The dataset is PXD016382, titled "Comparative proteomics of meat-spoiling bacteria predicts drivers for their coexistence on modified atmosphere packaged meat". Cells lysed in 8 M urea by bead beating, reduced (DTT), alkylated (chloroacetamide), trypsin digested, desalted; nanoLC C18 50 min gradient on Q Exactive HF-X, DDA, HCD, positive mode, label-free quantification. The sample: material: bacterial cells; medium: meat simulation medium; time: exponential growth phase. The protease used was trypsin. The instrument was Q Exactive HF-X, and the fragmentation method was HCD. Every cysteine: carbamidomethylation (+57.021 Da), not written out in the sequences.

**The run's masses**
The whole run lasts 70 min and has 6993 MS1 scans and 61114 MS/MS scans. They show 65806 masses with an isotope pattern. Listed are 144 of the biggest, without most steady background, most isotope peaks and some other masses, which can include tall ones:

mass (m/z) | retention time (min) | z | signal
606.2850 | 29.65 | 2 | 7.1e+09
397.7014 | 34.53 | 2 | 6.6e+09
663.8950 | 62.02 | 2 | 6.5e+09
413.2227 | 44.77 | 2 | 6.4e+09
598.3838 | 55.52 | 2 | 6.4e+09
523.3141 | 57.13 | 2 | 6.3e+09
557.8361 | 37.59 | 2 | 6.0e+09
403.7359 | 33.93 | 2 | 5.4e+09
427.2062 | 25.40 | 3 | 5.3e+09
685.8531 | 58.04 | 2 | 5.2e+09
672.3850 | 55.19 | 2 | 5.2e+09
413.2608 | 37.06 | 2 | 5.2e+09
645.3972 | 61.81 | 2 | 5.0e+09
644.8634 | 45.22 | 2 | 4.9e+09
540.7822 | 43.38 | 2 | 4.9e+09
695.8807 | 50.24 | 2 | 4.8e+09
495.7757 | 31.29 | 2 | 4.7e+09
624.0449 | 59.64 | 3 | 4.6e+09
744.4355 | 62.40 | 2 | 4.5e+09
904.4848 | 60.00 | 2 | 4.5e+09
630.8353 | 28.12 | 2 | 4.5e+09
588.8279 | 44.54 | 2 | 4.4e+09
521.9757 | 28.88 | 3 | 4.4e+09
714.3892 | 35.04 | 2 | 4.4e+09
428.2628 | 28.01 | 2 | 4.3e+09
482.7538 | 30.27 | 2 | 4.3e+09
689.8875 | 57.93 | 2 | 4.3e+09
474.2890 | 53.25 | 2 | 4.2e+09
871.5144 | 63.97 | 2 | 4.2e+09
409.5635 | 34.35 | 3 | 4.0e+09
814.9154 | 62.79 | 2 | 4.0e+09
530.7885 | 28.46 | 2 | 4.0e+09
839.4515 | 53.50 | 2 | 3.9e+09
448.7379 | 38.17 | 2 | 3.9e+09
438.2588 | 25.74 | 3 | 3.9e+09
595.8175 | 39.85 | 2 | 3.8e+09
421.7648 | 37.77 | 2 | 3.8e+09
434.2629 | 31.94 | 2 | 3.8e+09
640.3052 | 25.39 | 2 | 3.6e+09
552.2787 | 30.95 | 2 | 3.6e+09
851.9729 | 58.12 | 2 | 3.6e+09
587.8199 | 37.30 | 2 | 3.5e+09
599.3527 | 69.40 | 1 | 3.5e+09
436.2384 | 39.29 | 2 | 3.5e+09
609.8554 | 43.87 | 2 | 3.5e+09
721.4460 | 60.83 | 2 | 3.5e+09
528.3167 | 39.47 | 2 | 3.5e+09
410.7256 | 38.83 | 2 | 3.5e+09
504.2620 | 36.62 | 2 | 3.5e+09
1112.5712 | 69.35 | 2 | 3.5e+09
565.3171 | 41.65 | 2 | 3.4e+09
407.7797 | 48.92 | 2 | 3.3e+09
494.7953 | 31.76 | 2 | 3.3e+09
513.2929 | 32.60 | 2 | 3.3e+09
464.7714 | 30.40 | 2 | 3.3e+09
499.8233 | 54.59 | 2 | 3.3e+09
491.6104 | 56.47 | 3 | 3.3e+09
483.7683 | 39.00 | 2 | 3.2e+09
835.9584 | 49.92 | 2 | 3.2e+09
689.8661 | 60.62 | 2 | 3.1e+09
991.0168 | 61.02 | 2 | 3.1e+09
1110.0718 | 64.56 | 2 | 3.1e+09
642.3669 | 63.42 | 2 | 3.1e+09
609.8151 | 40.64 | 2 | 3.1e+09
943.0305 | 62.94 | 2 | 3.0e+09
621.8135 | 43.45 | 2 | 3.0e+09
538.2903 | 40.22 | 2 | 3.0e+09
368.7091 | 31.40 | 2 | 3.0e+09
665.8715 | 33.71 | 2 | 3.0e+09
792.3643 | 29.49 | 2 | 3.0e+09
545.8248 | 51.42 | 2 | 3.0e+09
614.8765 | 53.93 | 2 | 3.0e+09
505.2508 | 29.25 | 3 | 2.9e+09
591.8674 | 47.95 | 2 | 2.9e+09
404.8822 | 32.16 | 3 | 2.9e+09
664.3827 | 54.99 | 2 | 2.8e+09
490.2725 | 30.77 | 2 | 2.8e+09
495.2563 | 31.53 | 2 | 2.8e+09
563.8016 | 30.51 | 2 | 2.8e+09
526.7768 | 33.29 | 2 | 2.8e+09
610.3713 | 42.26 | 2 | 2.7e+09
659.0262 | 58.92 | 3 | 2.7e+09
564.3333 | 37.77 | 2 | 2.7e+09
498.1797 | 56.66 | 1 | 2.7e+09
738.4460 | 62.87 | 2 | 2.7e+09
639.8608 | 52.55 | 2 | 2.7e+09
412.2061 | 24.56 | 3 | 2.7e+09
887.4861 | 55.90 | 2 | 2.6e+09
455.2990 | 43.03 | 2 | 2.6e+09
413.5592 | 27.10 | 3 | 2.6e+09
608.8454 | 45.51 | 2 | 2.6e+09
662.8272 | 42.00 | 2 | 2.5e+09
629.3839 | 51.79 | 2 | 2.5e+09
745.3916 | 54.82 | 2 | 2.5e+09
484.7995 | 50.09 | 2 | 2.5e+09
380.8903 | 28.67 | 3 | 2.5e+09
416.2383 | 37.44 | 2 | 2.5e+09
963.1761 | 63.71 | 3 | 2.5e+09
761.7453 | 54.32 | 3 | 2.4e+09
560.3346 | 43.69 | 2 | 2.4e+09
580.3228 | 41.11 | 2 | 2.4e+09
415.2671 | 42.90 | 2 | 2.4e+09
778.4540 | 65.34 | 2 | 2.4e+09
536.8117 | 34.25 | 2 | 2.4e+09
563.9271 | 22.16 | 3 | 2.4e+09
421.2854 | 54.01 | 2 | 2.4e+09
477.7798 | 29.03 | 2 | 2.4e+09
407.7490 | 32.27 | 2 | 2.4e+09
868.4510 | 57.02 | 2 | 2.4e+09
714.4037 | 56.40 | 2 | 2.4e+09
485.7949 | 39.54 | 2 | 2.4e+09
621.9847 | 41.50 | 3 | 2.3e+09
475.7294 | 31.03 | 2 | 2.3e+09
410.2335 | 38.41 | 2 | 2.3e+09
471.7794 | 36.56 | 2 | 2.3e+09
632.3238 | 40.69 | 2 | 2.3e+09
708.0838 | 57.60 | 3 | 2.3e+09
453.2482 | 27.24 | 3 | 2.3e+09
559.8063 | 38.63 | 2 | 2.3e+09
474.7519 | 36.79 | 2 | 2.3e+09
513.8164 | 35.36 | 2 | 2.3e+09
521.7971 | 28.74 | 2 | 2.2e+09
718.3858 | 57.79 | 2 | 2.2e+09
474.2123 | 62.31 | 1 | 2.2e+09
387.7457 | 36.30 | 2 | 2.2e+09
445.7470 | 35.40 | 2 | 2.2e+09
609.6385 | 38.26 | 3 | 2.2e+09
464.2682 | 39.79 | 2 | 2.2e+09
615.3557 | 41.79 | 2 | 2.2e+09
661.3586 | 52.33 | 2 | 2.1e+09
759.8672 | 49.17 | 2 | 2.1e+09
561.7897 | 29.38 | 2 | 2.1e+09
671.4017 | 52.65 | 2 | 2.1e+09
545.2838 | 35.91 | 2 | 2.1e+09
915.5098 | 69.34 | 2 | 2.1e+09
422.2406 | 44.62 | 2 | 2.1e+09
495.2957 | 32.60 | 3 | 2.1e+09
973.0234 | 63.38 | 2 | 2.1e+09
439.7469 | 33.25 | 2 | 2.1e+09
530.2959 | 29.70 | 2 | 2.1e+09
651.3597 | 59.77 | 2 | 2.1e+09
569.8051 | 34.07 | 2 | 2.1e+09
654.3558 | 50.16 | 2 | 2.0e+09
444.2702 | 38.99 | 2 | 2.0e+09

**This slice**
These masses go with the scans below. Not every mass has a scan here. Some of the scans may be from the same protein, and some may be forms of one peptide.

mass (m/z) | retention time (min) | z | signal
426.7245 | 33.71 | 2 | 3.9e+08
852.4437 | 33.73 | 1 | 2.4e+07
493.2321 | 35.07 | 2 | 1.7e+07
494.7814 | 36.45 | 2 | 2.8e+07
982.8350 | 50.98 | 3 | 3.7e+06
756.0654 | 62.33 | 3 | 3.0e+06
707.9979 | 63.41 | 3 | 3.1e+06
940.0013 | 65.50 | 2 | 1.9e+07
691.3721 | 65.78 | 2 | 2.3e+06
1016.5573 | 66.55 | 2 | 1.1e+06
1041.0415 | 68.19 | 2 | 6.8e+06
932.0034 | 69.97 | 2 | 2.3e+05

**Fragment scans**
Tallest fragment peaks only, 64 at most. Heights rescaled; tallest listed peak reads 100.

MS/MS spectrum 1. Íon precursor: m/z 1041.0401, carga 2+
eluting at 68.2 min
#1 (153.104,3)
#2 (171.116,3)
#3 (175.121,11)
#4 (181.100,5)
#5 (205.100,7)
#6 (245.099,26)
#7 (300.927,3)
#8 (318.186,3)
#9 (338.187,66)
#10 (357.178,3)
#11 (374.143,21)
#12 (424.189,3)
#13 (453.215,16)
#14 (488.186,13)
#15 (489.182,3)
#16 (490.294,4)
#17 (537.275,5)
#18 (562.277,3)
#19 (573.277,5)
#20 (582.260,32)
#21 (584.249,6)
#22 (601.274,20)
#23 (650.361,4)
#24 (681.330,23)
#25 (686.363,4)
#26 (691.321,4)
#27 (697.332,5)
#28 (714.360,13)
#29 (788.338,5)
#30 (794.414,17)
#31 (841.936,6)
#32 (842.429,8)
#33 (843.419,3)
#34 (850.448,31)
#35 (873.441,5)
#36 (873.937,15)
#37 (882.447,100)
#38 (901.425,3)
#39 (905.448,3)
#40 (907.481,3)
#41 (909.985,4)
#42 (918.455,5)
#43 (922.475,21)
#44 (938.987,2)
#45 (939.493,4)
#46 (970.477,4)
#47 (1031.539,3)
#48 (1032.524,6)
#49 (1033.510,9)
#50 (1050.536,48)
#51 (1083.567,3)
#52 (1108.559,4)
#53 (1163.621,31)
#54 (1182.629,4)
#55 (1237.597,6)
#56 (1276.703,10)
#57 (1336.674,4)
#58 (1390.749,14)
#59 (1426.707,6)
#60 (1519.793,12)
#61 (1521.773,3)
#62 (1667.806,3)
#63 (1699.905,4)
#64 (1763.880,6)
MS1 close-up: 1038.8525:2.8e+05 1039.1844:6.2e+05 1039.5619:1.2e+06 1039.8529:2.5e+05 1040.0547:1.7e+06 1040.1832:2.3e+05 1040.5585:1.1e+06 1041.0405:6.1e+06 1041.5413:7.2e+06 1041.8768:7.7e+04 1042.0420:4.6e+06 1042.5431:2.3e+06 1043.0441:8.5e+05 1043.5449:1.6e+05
Top candidate: FGIPM[Oxidation]ENLIQQLVEDYR
Confidence: secure, 99%
Protein: DNA starvation/stationary phase protection protein (CKN69_08575, A0A7Z8CY19)
Peak annotations: y1 175.121; b2 205.100; internal PM[Oxidation] 245.099; b3 318.186; y2 338.187; internal PM[Oxidation]E 374.143; y3 453.215; internal PM[Oxidation]EN 488.186; b5 562.277; y4 582.260; internal PM[Oxidation]ENL 601.274; y5 681.330; b6 691.321; internal PM[Oxidation]ENLI 714.360; b7-NH3 788.338; y6 794.414; y14-CH4SO++ 850.448; y14-H2O++ 873.441; y14-NH3++ 873.937; y14++ 882.447; b8-NH3 901.425; y7-NH3 905.448; b8 918.455; y7 922.475; y15++ 938.987; y15++ 13C 939.493; b9 1031.539; precursor-NH3++ 1032.524; y8-NH3 1033.510; y8 1050.536; y9 1163.621; y10 1276.703; y11 1390.749; y12 1519.793; y14 1763.880
Further peaks fit a co-eluting peptide: GLADEMQVEMQEMVTELK/2 at m/z 1040.99, with b2 171.116; y4 490.294; y9 1108.559; y10 1237.597; y11 1336.674

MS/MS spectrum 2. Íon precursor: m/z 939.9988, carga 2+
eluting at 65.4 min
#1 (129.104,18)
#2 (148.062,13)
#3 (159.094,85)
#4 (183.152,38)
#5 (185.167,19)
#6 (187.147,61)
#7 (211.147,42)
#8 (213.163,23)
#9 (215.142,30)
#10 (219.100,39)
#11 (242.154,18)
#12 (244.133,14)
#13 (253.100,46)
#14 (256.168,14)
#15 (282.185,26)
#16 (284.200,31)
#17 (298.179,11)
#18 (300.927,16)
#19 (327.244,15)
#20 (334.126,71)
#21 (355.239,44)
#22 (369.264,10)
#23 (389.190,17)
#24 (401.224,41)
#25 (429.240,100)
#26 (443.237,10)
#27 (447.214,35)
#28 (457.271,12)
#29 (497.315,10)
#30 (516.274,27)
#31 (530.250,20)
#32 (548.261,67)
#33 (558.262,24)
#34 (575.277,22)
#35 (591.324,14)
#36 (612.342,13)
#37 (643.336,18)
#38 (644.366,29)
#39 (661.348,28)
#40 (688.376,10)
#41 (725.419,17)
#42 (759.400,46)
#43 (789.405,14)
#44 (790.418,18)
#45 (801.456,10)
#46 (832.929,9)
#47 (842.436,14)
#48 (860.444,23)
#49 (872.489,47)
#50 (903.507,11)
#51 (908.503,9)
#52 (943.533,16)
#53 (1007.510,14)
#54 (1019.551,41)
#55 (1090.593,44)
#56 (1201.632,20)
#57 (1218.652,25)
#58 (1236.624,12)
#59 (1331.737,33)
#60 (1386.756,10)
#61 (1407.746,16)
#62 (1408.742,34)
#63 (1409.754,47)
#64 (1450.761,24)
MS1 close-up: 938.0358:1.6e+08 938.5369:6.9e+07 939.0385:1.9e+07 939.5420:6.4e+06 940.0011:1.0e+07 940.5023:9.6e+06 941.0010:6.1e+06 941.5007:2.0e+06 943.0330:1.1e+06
Top candidate: TIWM[Oxidation]LQAFLDKSPLAE
Confidence: secure, 99%
Protein: DNA starvation/stationary phase protection protein (CKN69_08575, A0A7Z8CY19)
Peak annotations: y1 148.062; imm. W 159.094; internal PL-CO 183.152; a2 187.147; internal PL 211.147; b2 215.142; y2 219.100; internal LQ 242.154; internal DK 244.133; internal PLA 282.185; internal SPL 298.179; internal WM[Oxidation] 334.126; internal M[Oxidation]LQ 389.190; b3 401.224; y4 429.240; internal IWM[Oxidation] 447.214; y5 516.274; b4-H2O 530.250; b4 548.261; internal WM[Oxidation]LQ 575.277; b5-H2O 643.336; y6 644.366; b5 661.348; y7 759.400; b6 789.405; y14++ 832.929; b7-H2O 842.436; b7 860.444; y8 872.489; b8 1007.510; y9 1019.551; y10 1090.593; y11-NH3 1201.632; y11 1218.652; y12 1331.737; b12-CH4SO 1386.756; b12 1450.761

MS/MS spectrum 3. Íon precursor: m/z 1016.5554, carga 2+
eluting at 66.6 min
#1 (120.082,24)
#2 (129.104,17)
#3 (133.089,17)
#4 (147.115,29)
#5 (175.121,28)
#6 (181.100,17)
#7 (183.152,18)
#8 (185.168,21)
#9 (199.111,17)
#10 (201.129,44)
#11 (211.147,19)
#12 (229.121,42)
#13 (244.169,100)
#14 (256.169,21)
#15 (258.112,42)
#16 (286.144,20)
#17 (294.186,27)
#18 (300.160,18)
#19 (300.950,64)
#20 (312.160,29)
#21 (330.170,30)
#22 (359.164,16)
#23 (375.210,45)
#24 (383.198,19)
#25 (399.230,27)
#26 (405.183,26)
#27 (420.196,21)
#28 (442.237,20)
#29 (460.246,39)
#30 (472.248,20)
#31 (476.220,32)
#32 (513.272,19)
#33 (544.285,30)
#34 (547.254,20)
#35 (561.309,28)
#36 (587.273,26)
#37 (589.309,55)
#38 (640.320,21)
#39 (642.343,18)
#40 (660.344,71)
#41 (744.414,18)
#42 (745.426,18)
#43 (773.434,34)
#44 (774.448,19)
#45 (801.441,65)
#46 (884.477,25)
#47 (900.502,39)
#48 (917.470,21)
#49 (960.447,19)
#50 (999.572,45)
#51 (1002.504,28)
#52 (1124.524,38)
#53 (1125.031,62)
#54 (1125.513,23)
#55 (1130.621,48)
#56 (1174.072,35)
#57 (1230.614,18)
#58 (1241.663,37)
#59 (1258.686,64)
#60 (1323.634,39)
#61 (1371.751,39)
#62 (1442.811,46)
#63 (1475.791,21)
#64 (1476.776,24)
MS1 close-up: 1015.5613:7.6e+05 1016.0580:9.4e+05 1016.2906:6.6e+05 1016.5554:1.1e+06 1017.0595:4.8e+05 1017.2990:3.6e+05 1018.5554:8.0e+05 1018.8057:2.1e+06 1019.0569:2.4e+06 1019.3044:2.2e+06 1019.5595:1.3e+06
Top candidate: AFGEALAIQMVVGNAALMPK selected as M+1
Confidence: secure, 99%
Protein: Phosphate transport system permease protein (pstC, A0A2R7ZY72)
Peak annotations: imm. F 120.082; y1-H2O 129.104; y1 147.115; y2 244.169; internal ALA 256.169; internal GEA 258.112; y3 375.210; b4 405.183; b5 476.220; a6 561.309; b6 589.309; b7-H2O 642.343; b7 660.344; y7 744.414; b8 773.434; y8 801.441; b9-NH3 884.477; y9 900.502; y10 999.572; y11 1130.621; y12-NH3 1241.663; y12 1258.686; y13 1371.751; y14 1442.811

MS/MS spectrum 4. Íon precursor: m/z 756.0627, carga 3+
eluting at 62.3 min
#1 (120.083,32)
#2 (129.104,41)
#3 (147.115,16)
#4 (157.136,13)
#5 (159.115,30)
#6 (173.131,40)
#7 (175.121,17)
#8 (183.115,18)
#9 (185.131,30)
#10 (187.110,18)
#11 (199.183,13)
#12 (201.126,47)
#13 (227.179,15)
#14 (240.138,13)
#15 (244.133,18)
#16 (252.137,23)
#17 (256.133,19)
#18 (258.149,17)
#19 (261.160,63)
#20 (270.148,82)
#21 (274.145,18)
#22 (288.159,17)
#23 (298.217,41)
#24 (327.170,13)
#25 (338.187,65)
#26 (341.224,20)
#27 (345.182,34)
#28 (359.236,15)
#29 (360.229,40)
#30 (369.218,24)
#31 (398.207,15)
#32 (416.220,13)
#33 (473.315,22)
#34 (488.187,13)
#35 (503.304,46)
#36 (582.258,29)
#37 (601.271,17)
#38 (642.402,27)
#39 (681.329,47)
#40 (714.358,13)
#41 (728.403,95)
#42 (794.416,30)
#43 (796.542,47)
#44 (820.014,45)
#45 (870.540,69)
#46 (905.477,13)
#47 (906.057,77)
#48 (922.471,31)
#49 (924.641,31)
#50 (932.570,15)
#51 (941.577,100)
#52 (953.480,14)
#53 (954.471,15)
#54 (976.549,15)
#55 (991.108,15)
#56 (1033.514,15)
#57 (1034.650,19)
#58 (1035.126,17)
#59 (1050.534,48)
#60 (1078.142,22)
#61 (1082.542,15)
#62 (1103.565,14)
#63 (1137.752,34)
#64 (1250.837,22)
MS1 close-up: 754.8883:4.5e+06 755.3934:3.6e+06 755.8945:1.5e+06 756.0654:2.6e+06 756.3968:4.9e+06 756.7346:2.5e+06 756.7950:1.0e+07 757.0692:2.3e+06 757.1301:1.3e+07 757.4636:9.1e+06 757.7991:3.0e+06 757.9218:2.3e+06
Relative to scan 1, the neutral mass is about 185.10 Da heavier. The peaks in common include that scan's y1, y2, y4, y5, y6, y7 and y8. Shifted by that mass: that scan's b8 to 1103.565 (b10 here).
Top candidate: GKFGIPM[Oxidation]ENLIQQLVEDYR
Confidence: probable, 90%
Protein: DNA starvation/stationary phase protection protein (CKN69_08575, A0A7Z8CY19)
Peak annotations: imm. F 120.083; y1 175.121; y2 338.187; b5 503.304; y4 582.258; y5 681.329; y6 794.416; y7 922.471; y8-NH3 1033.514; y8 1050.534; b10 1103.565
Further peaks fit a co-eluting peptide: ISSVAATMGSLLNVKPIIIVNK/3 at m/z 756.80, with y1 147.115; b2 201.126; y2 261.160; b3 288.159; y3 360.229; y4 473.315; y7 796.542; y8 924.641; y10 1137.752; y11 1250.837

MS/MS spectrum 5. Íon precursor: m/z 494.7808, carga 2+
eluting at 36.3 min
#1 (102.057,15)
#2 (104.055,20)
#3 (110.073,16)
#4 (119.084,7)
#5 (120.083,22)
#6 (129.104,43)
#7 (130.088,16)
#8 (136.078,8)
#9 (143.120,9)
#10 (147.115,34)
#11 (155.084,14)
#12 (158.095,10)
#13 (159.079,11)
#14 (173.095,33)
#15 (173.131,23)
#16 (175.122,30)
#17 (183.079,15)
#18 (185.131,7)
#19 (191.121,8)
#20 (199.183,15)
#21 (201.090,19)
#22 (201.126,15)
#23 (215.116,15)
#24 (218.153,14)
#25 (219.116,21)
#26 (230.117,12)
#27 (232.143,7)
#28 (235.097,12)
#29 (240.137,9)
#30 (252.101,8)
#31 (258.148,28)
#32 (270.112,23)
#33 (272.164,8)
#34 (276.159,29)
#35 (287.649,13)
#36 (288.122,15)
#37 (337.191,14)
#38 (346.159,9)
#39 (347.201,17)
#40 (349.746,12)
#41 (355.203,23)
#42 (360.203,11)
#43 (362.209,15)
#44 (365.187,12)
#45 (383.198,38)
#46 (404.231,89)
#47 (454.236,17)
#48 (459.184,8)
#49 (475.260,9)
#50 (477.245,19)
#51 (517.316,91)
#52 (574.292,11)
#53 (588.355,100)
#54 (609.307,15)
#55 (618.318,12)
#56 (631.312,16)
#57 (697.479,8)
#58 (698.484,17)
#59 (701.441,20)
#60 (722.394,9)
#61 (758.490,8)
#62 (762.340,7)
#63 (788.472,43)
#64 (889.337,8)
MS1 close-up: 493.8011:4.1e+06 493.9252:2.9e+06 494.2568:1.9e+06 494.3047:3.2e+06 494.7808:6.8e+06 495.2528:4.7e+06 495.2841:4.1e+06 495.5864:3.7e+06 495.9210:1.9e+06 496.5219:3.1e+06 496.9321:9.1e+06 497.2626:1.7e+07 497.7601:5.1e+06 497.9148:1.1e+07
Top candidate: EASLALGATR
Confidence: secure, 99%
Protein: Phosphate transport system permease protein (pstC, A0A2R7ZY72)
Peak annotations: a1 102.057; y1-NH3 158.095; internal AS 159.079; a2 173.095; internal SL-CO 173.131; y1 175.122; b2-H2O 183.079; internal LA 185.131; b2 201.090; internal SL 201.126; internal GAT 230.117; b3-H2O 270.112; internal ASL 272.164; b3 288.122; b4-H2O 383.198; y4 404.231; b5-H2O 454.236; y5 517.316; y6 588.355; y7 701.441; y8 788.472

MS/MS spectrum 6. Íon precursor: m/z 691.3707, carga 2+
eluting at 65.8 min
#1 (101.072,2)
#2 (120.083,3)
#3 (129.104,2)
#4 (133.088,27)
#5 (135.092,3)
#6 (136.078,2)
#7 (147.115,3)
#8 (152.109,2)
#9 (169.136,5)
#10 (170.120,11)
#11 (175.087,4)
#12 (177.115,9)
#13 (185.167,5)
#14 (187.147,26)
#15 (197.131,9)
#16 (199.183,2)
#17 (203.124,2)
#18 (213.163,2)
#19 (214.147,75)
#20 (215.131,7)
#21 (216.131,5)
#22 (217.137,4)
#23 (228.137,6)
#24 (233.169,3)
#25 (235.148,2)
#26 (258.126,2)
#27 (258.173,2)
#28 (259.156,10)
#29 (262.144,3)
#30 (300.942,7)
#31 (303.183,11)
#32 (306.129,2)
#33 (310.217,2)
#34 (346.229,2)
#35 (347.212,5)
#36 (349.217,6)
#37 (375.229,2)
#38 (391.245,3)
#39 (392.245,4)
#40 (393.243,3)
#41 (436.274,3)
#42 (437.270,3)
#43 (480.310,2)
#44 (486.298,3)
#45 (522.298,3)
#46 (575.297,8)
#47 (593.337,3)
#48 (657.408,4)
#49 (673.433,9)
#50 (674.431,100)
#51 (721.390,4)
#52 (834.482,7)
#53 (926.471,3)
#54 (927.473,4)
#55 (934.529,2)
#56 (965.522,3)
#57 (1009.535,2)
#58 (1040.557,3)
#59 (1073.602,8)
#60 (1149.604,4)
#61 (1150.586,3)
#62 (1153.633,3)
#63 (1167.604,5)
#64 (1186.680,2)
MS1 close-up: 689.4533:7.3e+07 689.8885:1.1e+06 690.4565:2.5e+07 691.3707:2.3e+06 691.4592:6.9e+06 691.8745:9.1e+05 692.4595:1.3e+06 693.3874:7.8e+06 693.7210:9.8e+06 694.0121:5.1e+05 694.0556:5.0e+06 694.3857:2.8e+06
Against scan 2, the neutral mass is about 497.26 Da lighter. Moved by the same mass: that scan's y6 to 147.115 (y1 here), y7 to 262.144 (y2 here), y8 to 375.229 (y3 here), y9 to 522.298 (y4 here), y10 to 593.337 (y5 here).
Top candidate: TIWM[Oxidation]LQAFLDK
Confidence: probable, 95%
Protein: DNA starvation/stationary phase protection protein (CKN69_08575, A0A7Z8CY19)
Peak annotations: imm. Q 101.072; imm. F 120.083; y1-H2O 129.104; y1 147.115; a2 187.147; b2-H2O 197.131; y2 262.144; y3 375.229; y4 522.298; y9-H2O++ 575.297; y5 593.337; y7 834.482; y9-NH3 1150.586; y9 1167.604

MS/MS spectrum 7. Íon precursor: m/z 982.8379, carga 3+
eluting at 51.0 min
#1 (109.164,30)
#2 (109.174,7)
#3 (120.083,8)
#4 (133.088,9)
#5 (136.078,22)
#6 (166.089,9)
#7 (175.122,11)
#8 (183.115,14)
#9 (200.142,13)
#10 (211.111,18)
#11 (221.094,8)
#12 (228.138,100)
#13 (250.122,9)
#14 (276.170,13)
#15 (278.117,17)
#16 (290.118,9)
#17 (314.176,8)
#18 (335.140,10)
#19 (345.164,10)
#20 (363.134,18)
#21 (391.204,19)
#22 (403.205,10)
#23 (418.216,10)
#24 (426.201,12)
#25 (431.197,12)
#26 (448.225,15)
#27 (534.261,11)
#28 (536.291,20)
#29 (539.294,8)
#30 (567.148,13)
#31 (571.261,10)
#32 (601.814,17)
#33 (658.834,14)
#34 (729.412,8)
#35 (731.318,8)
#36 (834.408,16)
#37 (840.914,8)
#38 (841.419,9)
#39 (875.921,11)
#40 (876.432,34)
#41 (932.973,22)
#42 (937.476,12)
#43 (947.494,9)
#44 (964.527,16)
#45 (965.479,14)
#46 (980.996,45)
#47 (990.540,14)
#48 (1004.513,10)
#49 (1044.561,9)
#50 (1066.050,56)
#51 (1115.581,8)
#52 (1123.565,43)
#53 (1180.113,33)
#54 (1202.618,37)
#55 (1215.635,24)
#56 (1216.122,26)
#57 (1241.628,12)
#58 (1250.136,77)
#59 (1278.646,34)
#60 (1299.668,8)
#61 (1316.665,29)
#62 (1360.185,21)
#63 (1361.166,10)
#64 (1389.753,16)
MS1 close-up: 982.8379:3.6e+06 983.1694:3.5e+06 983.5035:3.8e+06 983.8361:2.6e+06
Top candidate: unidentified

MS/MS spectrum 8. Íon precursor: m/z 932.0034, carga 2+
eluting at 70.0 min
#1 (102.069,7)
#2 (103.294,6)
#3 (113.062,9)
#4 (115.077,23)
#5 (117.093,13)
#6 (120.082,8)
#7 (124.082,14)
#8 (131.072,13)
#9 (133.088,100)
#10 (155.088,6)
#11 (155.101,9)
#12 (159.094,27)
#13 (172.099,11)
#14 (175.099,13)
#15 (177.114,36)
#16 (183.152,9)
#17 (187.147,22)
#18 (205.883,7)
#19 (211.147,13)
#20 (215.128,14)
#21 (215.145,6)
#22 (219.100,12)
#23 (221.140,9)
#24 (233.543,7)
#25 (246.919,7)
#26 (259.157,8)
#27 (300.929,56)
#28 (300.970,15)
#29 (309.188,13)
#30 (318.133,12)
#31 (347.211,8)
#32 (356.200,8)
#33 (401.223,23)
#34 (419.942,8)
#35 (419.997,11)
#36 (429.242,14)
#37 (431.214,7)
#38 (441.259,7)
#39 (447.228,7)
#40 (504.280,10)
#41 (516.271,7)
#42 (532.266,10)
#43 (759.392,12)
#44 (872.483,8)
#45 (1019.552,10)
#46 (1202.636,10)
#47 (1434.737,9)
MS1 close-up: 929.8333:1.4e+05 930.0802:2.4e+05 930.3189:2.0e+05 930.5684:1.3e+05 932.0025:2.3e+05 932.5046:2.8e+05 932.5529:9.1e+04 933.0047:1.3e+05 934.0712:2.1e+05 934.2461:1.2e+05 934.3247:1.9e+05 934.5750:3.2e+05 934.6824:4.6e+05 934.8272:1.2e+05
Compared with scan 2, this peptide measures about 15.99 Da lighter. The peaks in common include scan 2's b3, y2, y4, y5, y7, y8 and y9. Shifted by that mass: that scan's b4 to 532.266.
Top candidate: TIWMLQAFLDKSPLAE
Confidence: secure, 99%
Protein: DNA starvation/stationary phase protection protein (CKN69_08575, A0A7Z8CY19)
Peak annotations: imm. F 120.082; imm. W 159.094; a2 187.147; y2 219.100; b3 401.223; y4 429.242; internal IWM 431.214; internal AFLD 447.228; y5 516.271; b4 532.266; y7 759.392; y8 872.483; y9 1019.552

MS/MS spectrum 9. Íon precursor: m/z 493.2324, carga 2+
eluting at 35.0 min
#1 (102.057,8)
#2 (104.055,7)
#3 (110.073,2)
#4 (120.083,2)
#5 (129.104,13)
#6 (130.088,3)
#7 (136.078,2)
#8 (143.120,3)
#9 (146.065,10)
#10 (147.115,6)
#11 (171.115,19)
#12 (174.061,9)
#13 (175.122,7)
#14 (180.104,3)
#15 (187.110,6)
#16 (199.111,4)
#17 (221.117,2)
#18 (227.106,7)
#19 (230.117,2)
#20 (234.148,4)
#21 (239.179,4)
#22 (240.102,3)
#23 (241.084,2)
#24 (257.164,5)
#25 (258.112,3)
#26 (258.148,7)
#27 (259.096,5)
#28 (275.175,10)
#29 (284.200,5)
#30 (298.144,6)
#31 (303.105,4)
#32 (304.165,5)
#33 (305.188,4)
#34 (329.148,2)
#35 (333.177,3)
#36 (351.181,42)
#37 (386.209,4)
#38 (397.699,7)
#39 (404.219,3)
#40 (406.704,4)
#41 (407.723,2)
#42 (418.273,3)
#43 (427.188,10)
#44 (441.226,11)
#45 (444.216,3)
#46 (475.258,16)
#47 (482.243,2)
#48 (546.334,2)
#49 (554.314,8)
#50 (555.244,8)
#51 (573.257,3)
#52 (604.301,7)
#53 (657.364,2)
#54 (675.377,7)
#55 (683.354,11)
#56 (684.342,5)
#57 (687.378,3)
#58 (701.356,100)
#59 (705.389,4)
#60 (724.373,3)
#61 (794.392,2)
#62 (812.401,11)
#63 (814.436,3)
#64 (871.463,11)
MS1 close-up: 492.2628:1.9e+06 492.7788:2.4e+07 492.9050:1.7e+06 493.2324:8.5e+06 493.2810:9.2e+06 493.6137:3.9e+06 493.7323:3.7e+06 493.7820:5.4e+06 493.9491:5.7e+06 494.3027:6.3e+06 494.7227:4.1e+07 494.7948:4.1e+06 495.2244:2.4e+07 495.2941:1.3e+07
Top candidate: [Acetyl]-MEEIHER
Confidence: secure, 99%
Protein: Phosphate transport system permease protein (pstC, A0A2R7ZY72)
Peak annotations: imm. E 102.057; imm. M 104.055; imm. H 110.073; a1 146.065; b1 174.061; y1 175.122; b2 303.105; y2 304.165; y5-H2O++ 333.177; y6-H2O++ 397.699; y6++ 406.704; y3 441.226; y4 554.314; y5 683.354; y6-H2O 794.392; y6 812.401
Further peaks fit a co-eluting peptide: IGIPEAEQK/2 at m/z 492.78, with y1 147.115; b2 171.115; y2 275.175; b3 284.200; y3 404.219; y4 475.258; y5 604.301; y6 701.356; y7 814.436; y8 871.463

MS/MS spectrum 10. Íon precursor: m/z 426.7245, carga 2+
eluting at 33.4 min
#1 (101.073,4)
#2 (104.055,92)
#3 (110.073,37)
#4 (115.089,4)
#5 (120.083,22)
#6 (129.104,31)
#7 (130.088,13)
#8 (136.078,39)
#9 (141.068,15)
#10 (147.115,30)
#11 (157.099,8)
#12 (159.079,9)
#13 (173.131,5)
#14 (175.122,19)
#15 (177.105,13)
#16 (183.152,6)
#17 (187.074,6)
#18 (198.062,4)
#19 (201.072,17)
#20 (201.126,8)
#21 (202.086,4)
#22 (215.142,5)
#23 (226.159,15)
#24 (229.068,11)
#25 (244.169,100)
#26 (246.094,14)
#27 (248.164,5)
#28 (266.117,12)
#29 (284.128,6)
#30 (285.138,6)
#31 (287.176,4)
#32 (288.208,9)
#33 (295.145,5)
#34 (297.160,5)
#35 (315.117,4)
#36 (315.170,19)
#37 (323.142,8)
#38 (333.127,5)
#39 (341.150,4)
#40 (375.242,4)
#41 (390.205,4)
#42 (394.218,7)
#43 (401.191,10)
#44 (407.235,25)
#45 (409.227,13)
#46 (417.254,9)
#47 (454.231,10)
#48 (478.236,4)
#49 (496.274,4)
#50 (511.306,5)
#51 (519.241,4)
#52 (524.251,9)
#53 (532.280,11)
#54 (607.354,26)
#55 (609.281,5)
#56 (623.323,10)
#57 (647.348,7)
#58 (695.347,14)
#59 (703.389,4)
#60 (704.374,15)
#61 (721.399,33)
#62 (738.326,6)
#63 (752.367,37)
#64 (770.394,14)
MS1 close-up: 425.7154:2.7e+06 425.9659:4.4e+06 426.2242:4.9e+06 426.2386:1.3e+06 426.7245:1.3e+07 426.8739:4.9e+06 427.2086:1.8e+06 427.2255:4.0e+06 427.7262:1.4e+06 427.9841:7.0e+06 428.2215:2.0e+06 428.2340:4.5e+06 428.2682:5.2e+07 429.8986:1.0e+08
Top candidate: MNSLYPK
Confidence: secure, 99%
Protein: DNA starvation/stationary phase protection protein (CKN69_08575, A0A7Z8CY19)
Peak annotations: imm. M 104.055; y1-H2O 129.104; y1-NH3 130.088; imm. Y 136.078; y1 147.115; internal SL-CO 173.131; internal SL 201.126; internal NS 202.086; y2-H2O 226.159; b2-NH3 229.068; y2 244.169; b2 246.094; internal NSL-H2O 297.160; b3-H2O 315.117; internal NSL 315.170; b3 333.127; y3-NH3 390.205; y3 407.235; internal NSLY 478.236; y5 607.354; b5 609.281; y6-H2O 703.389; y6-NH3 704.374; y6 721.399

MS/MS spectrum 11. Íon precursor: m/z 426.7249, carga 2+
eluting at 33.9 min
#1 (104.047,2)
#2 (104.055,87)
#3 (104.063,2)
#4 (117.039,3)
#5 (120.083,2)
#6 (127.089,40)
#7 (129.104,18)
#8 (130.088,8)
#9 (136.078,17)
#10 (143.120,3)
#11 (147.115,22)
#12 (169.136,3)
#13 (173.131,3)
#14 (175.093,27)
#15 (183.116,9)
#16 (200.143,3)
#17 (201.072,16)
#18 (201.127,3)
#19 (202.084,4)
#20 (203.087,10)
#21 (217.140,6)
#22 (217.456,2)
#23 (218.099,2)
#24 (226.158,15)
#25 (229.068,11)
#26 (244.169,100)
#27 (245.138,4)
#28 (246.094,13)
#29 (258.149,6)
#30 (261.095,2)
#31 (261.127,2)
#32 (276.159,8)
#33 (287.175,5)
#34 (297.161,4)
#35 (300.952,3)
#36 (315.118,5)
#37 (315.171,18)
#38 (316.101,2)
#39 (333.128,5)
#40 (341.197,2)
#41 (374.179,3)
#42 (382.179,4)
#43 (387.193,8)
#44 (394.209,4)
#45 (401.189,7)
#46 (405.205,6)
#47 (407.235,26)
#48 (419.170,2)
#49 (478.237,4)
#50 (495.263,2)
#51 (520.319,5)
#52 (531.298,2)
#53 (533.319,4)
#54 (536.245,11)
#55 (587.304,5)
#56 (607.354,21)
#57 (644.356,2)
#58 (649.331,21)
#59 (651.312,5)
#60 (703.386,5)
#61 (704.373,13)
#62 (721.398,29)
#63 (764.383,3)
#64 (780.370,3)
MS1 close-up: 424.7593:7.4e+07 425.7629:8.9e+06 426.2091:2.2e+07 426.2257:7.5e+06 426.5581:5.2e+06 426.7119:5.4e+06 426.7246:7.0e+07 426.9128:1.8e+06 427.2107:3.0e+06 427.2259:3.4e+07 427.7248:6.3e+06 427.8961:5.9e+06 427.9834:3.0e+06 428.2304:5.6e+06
Same precursor as scan 10 and at about the same time. The peaks in common include scan 10's b2, b3, y1, y2, y3, y5 and y6.
Top candidate: MNSLYPK
Confidence: secure, 99%
Protein: DNA starvation/stationary phase protection protein (CKN69_08575, A0A7Z8CY19)
Peak annotations: imm. M 104.055; y1-H2O 129.104; y1-NH3 130.088; imm. Y 136.078; y1 147.115; internal SL-CO 173.131; internal SL-H2O 183.116; internal SL 201.127; internal NS 202.084; a2 218.099; y2-H2O 226.158; b2-NH3 229.068; y2 244.169; b2 246.094; internal YP 261.127; internal NSL-H2O 297.161; b3-H2O 315.118; internal NSL 315.171; b3-NH3 316.101; b3 333.128; y3 407.235; internal NSLY 478.237; y4 520.319; y5 607.354; y6-H2O 703.386; y6-NH3 704.373; y6 721.398
Further peaks fit a co-eluting peptide: AMLMEEK/2 at m/z 426.21, with b2 203.087; y2 276.159; y3 405.205; y4 536.245; y5 649.331; y6 780.370

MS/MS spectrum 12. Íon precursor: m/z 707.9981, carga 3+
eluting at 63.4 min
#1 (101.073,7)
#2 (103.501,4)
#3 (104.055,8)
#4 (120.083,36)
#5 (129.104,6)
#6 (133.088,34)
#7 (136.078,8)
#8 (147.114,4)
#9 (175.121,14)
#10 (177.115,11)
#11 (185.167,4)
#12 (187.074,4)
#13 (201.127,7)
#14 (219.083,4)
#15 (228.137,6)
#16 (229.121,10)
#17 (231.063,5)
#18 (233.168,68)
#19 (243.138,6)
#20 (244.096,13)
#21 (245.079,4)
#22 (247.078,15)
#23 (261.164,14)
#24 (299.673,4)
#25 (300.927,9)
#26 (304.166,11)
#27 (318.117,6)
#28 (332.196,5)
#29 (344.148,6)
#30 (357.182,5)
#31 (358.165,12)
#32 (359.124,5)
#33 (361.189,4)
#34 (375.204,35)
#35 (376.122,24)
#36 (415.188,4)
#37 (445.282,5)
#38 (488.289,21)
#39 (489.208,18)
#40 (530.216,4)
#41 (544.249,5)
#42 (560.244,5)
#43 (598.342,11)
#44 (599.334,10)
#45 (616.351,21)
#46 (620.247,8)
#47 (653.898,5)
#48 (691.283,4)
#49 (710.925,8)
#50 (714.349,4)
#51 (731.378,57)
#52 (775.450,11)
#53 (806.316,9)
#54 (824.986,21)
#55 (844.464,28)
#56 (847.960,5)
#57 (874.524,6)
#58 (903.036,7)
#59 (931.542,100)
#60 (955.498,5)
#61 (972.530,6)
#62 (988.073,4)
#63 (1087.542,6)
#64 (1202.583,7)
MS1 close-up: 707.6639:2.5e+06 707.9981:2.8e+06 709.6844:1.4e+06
Top candidate: MDELMADLDDQLDQIAER selected as M+1
Confidence: secure, 99%
Protein: DNA starvation/stationary phase protection protein (CKN69_08575, A0A7Z8CY19)
Peak annotations: imm. Q 101.073; imm. M 104.055; y1 175.121; internal AD 187.074; internal DL-CO 201.127; a2 219.083; internal DL 229.121; internal DD 231.063; internal EL 243.138; internal DQ 244.096; internal DE 245.079; b2 247.078; y5-H2O++ 299.673; y2 304.166; internal MAD 318.117; internal DLD 344.148; internal DQL 357.182; internal DEL 358.165; internal DDQ 359.124; y3 375.204; b3 376.122; internal ADLD 415.188; y4 488.289; b4 489.208; y5-H2O 598.342; y5 616.351; b5 620.247; b6 691.283; y6-NH3 714.349; y6 731.378; b7 806.316; y7 844.464; y8-NH3 955.498; y8 972.530; y10 1202.583

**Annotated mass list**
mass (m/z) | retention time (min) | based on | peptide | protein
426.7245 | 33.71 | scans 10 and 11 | MNSLYPK | DNA starvation/stationary phase protection protein (A0A7Z8CY19)
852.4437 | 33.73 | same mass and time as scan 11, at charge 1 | MNSLYPK | DNA starvation/stationary phase protection protein (A0A7Z8CY19)
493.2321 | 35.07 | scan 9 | [Acetyl]-MEEIHER | pstC
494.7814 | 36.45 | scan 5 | EASLALGATR | pstC
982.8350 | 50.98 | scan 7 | unlabelled | -
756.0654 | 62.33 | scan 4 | GKFGIPM[Oxidation]ENLIQQLVEDYR | DNA starvation/stationary phase protection protein (A0A7Z8CY19)
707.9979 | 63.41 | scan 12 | MDELMADLDDQLDQIAER selected as M+1 | DNA starvation/stationary phase protection protein (A0A7Z8CY19)
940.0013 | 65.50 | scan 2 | TIWM[Oxidation]LQAFLDKSPLAE | DNA starvation/stationary phase protection protein (A0A7Z8CY19)
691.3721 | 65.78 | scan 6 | TIWM[Oxidation]LQAFLDK | DNA starvation/stationary phase protection protein (A0A7Z8CY19)
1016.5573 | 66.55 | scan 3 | AFGEALAIQMVVGNAALMPK selected as M+1 | pstC
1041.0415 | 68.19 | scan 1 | FGIPM[Oxidation]ENLIQQLVEDYR | DNA starvation/stationary phase protection protein (A0A7Z8CY19)
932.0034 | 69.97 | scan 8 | TIWMLQAFLDKSPLAE | DNA starvation/stationary phase protection protein (A0A7Z8CY19)

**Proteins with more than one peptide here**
- Scans 1, 2, 4, 6, 8, 10, 11 and 12: 6 peptides of DNA starvation/stationary phase protection protein (CKN69_08575, A0A7Z8CY19). These scans cover residues 1-7, 45-62, 88-106 and 141-156 of its 156 residues.
- Scans 3, 5 and 9: 3 peptides of Phosphate transport system permease protein (pstC, A0A2R7ZY72). These scans cover residues 1-7, 193-202 and 229-248 of its 306 residues.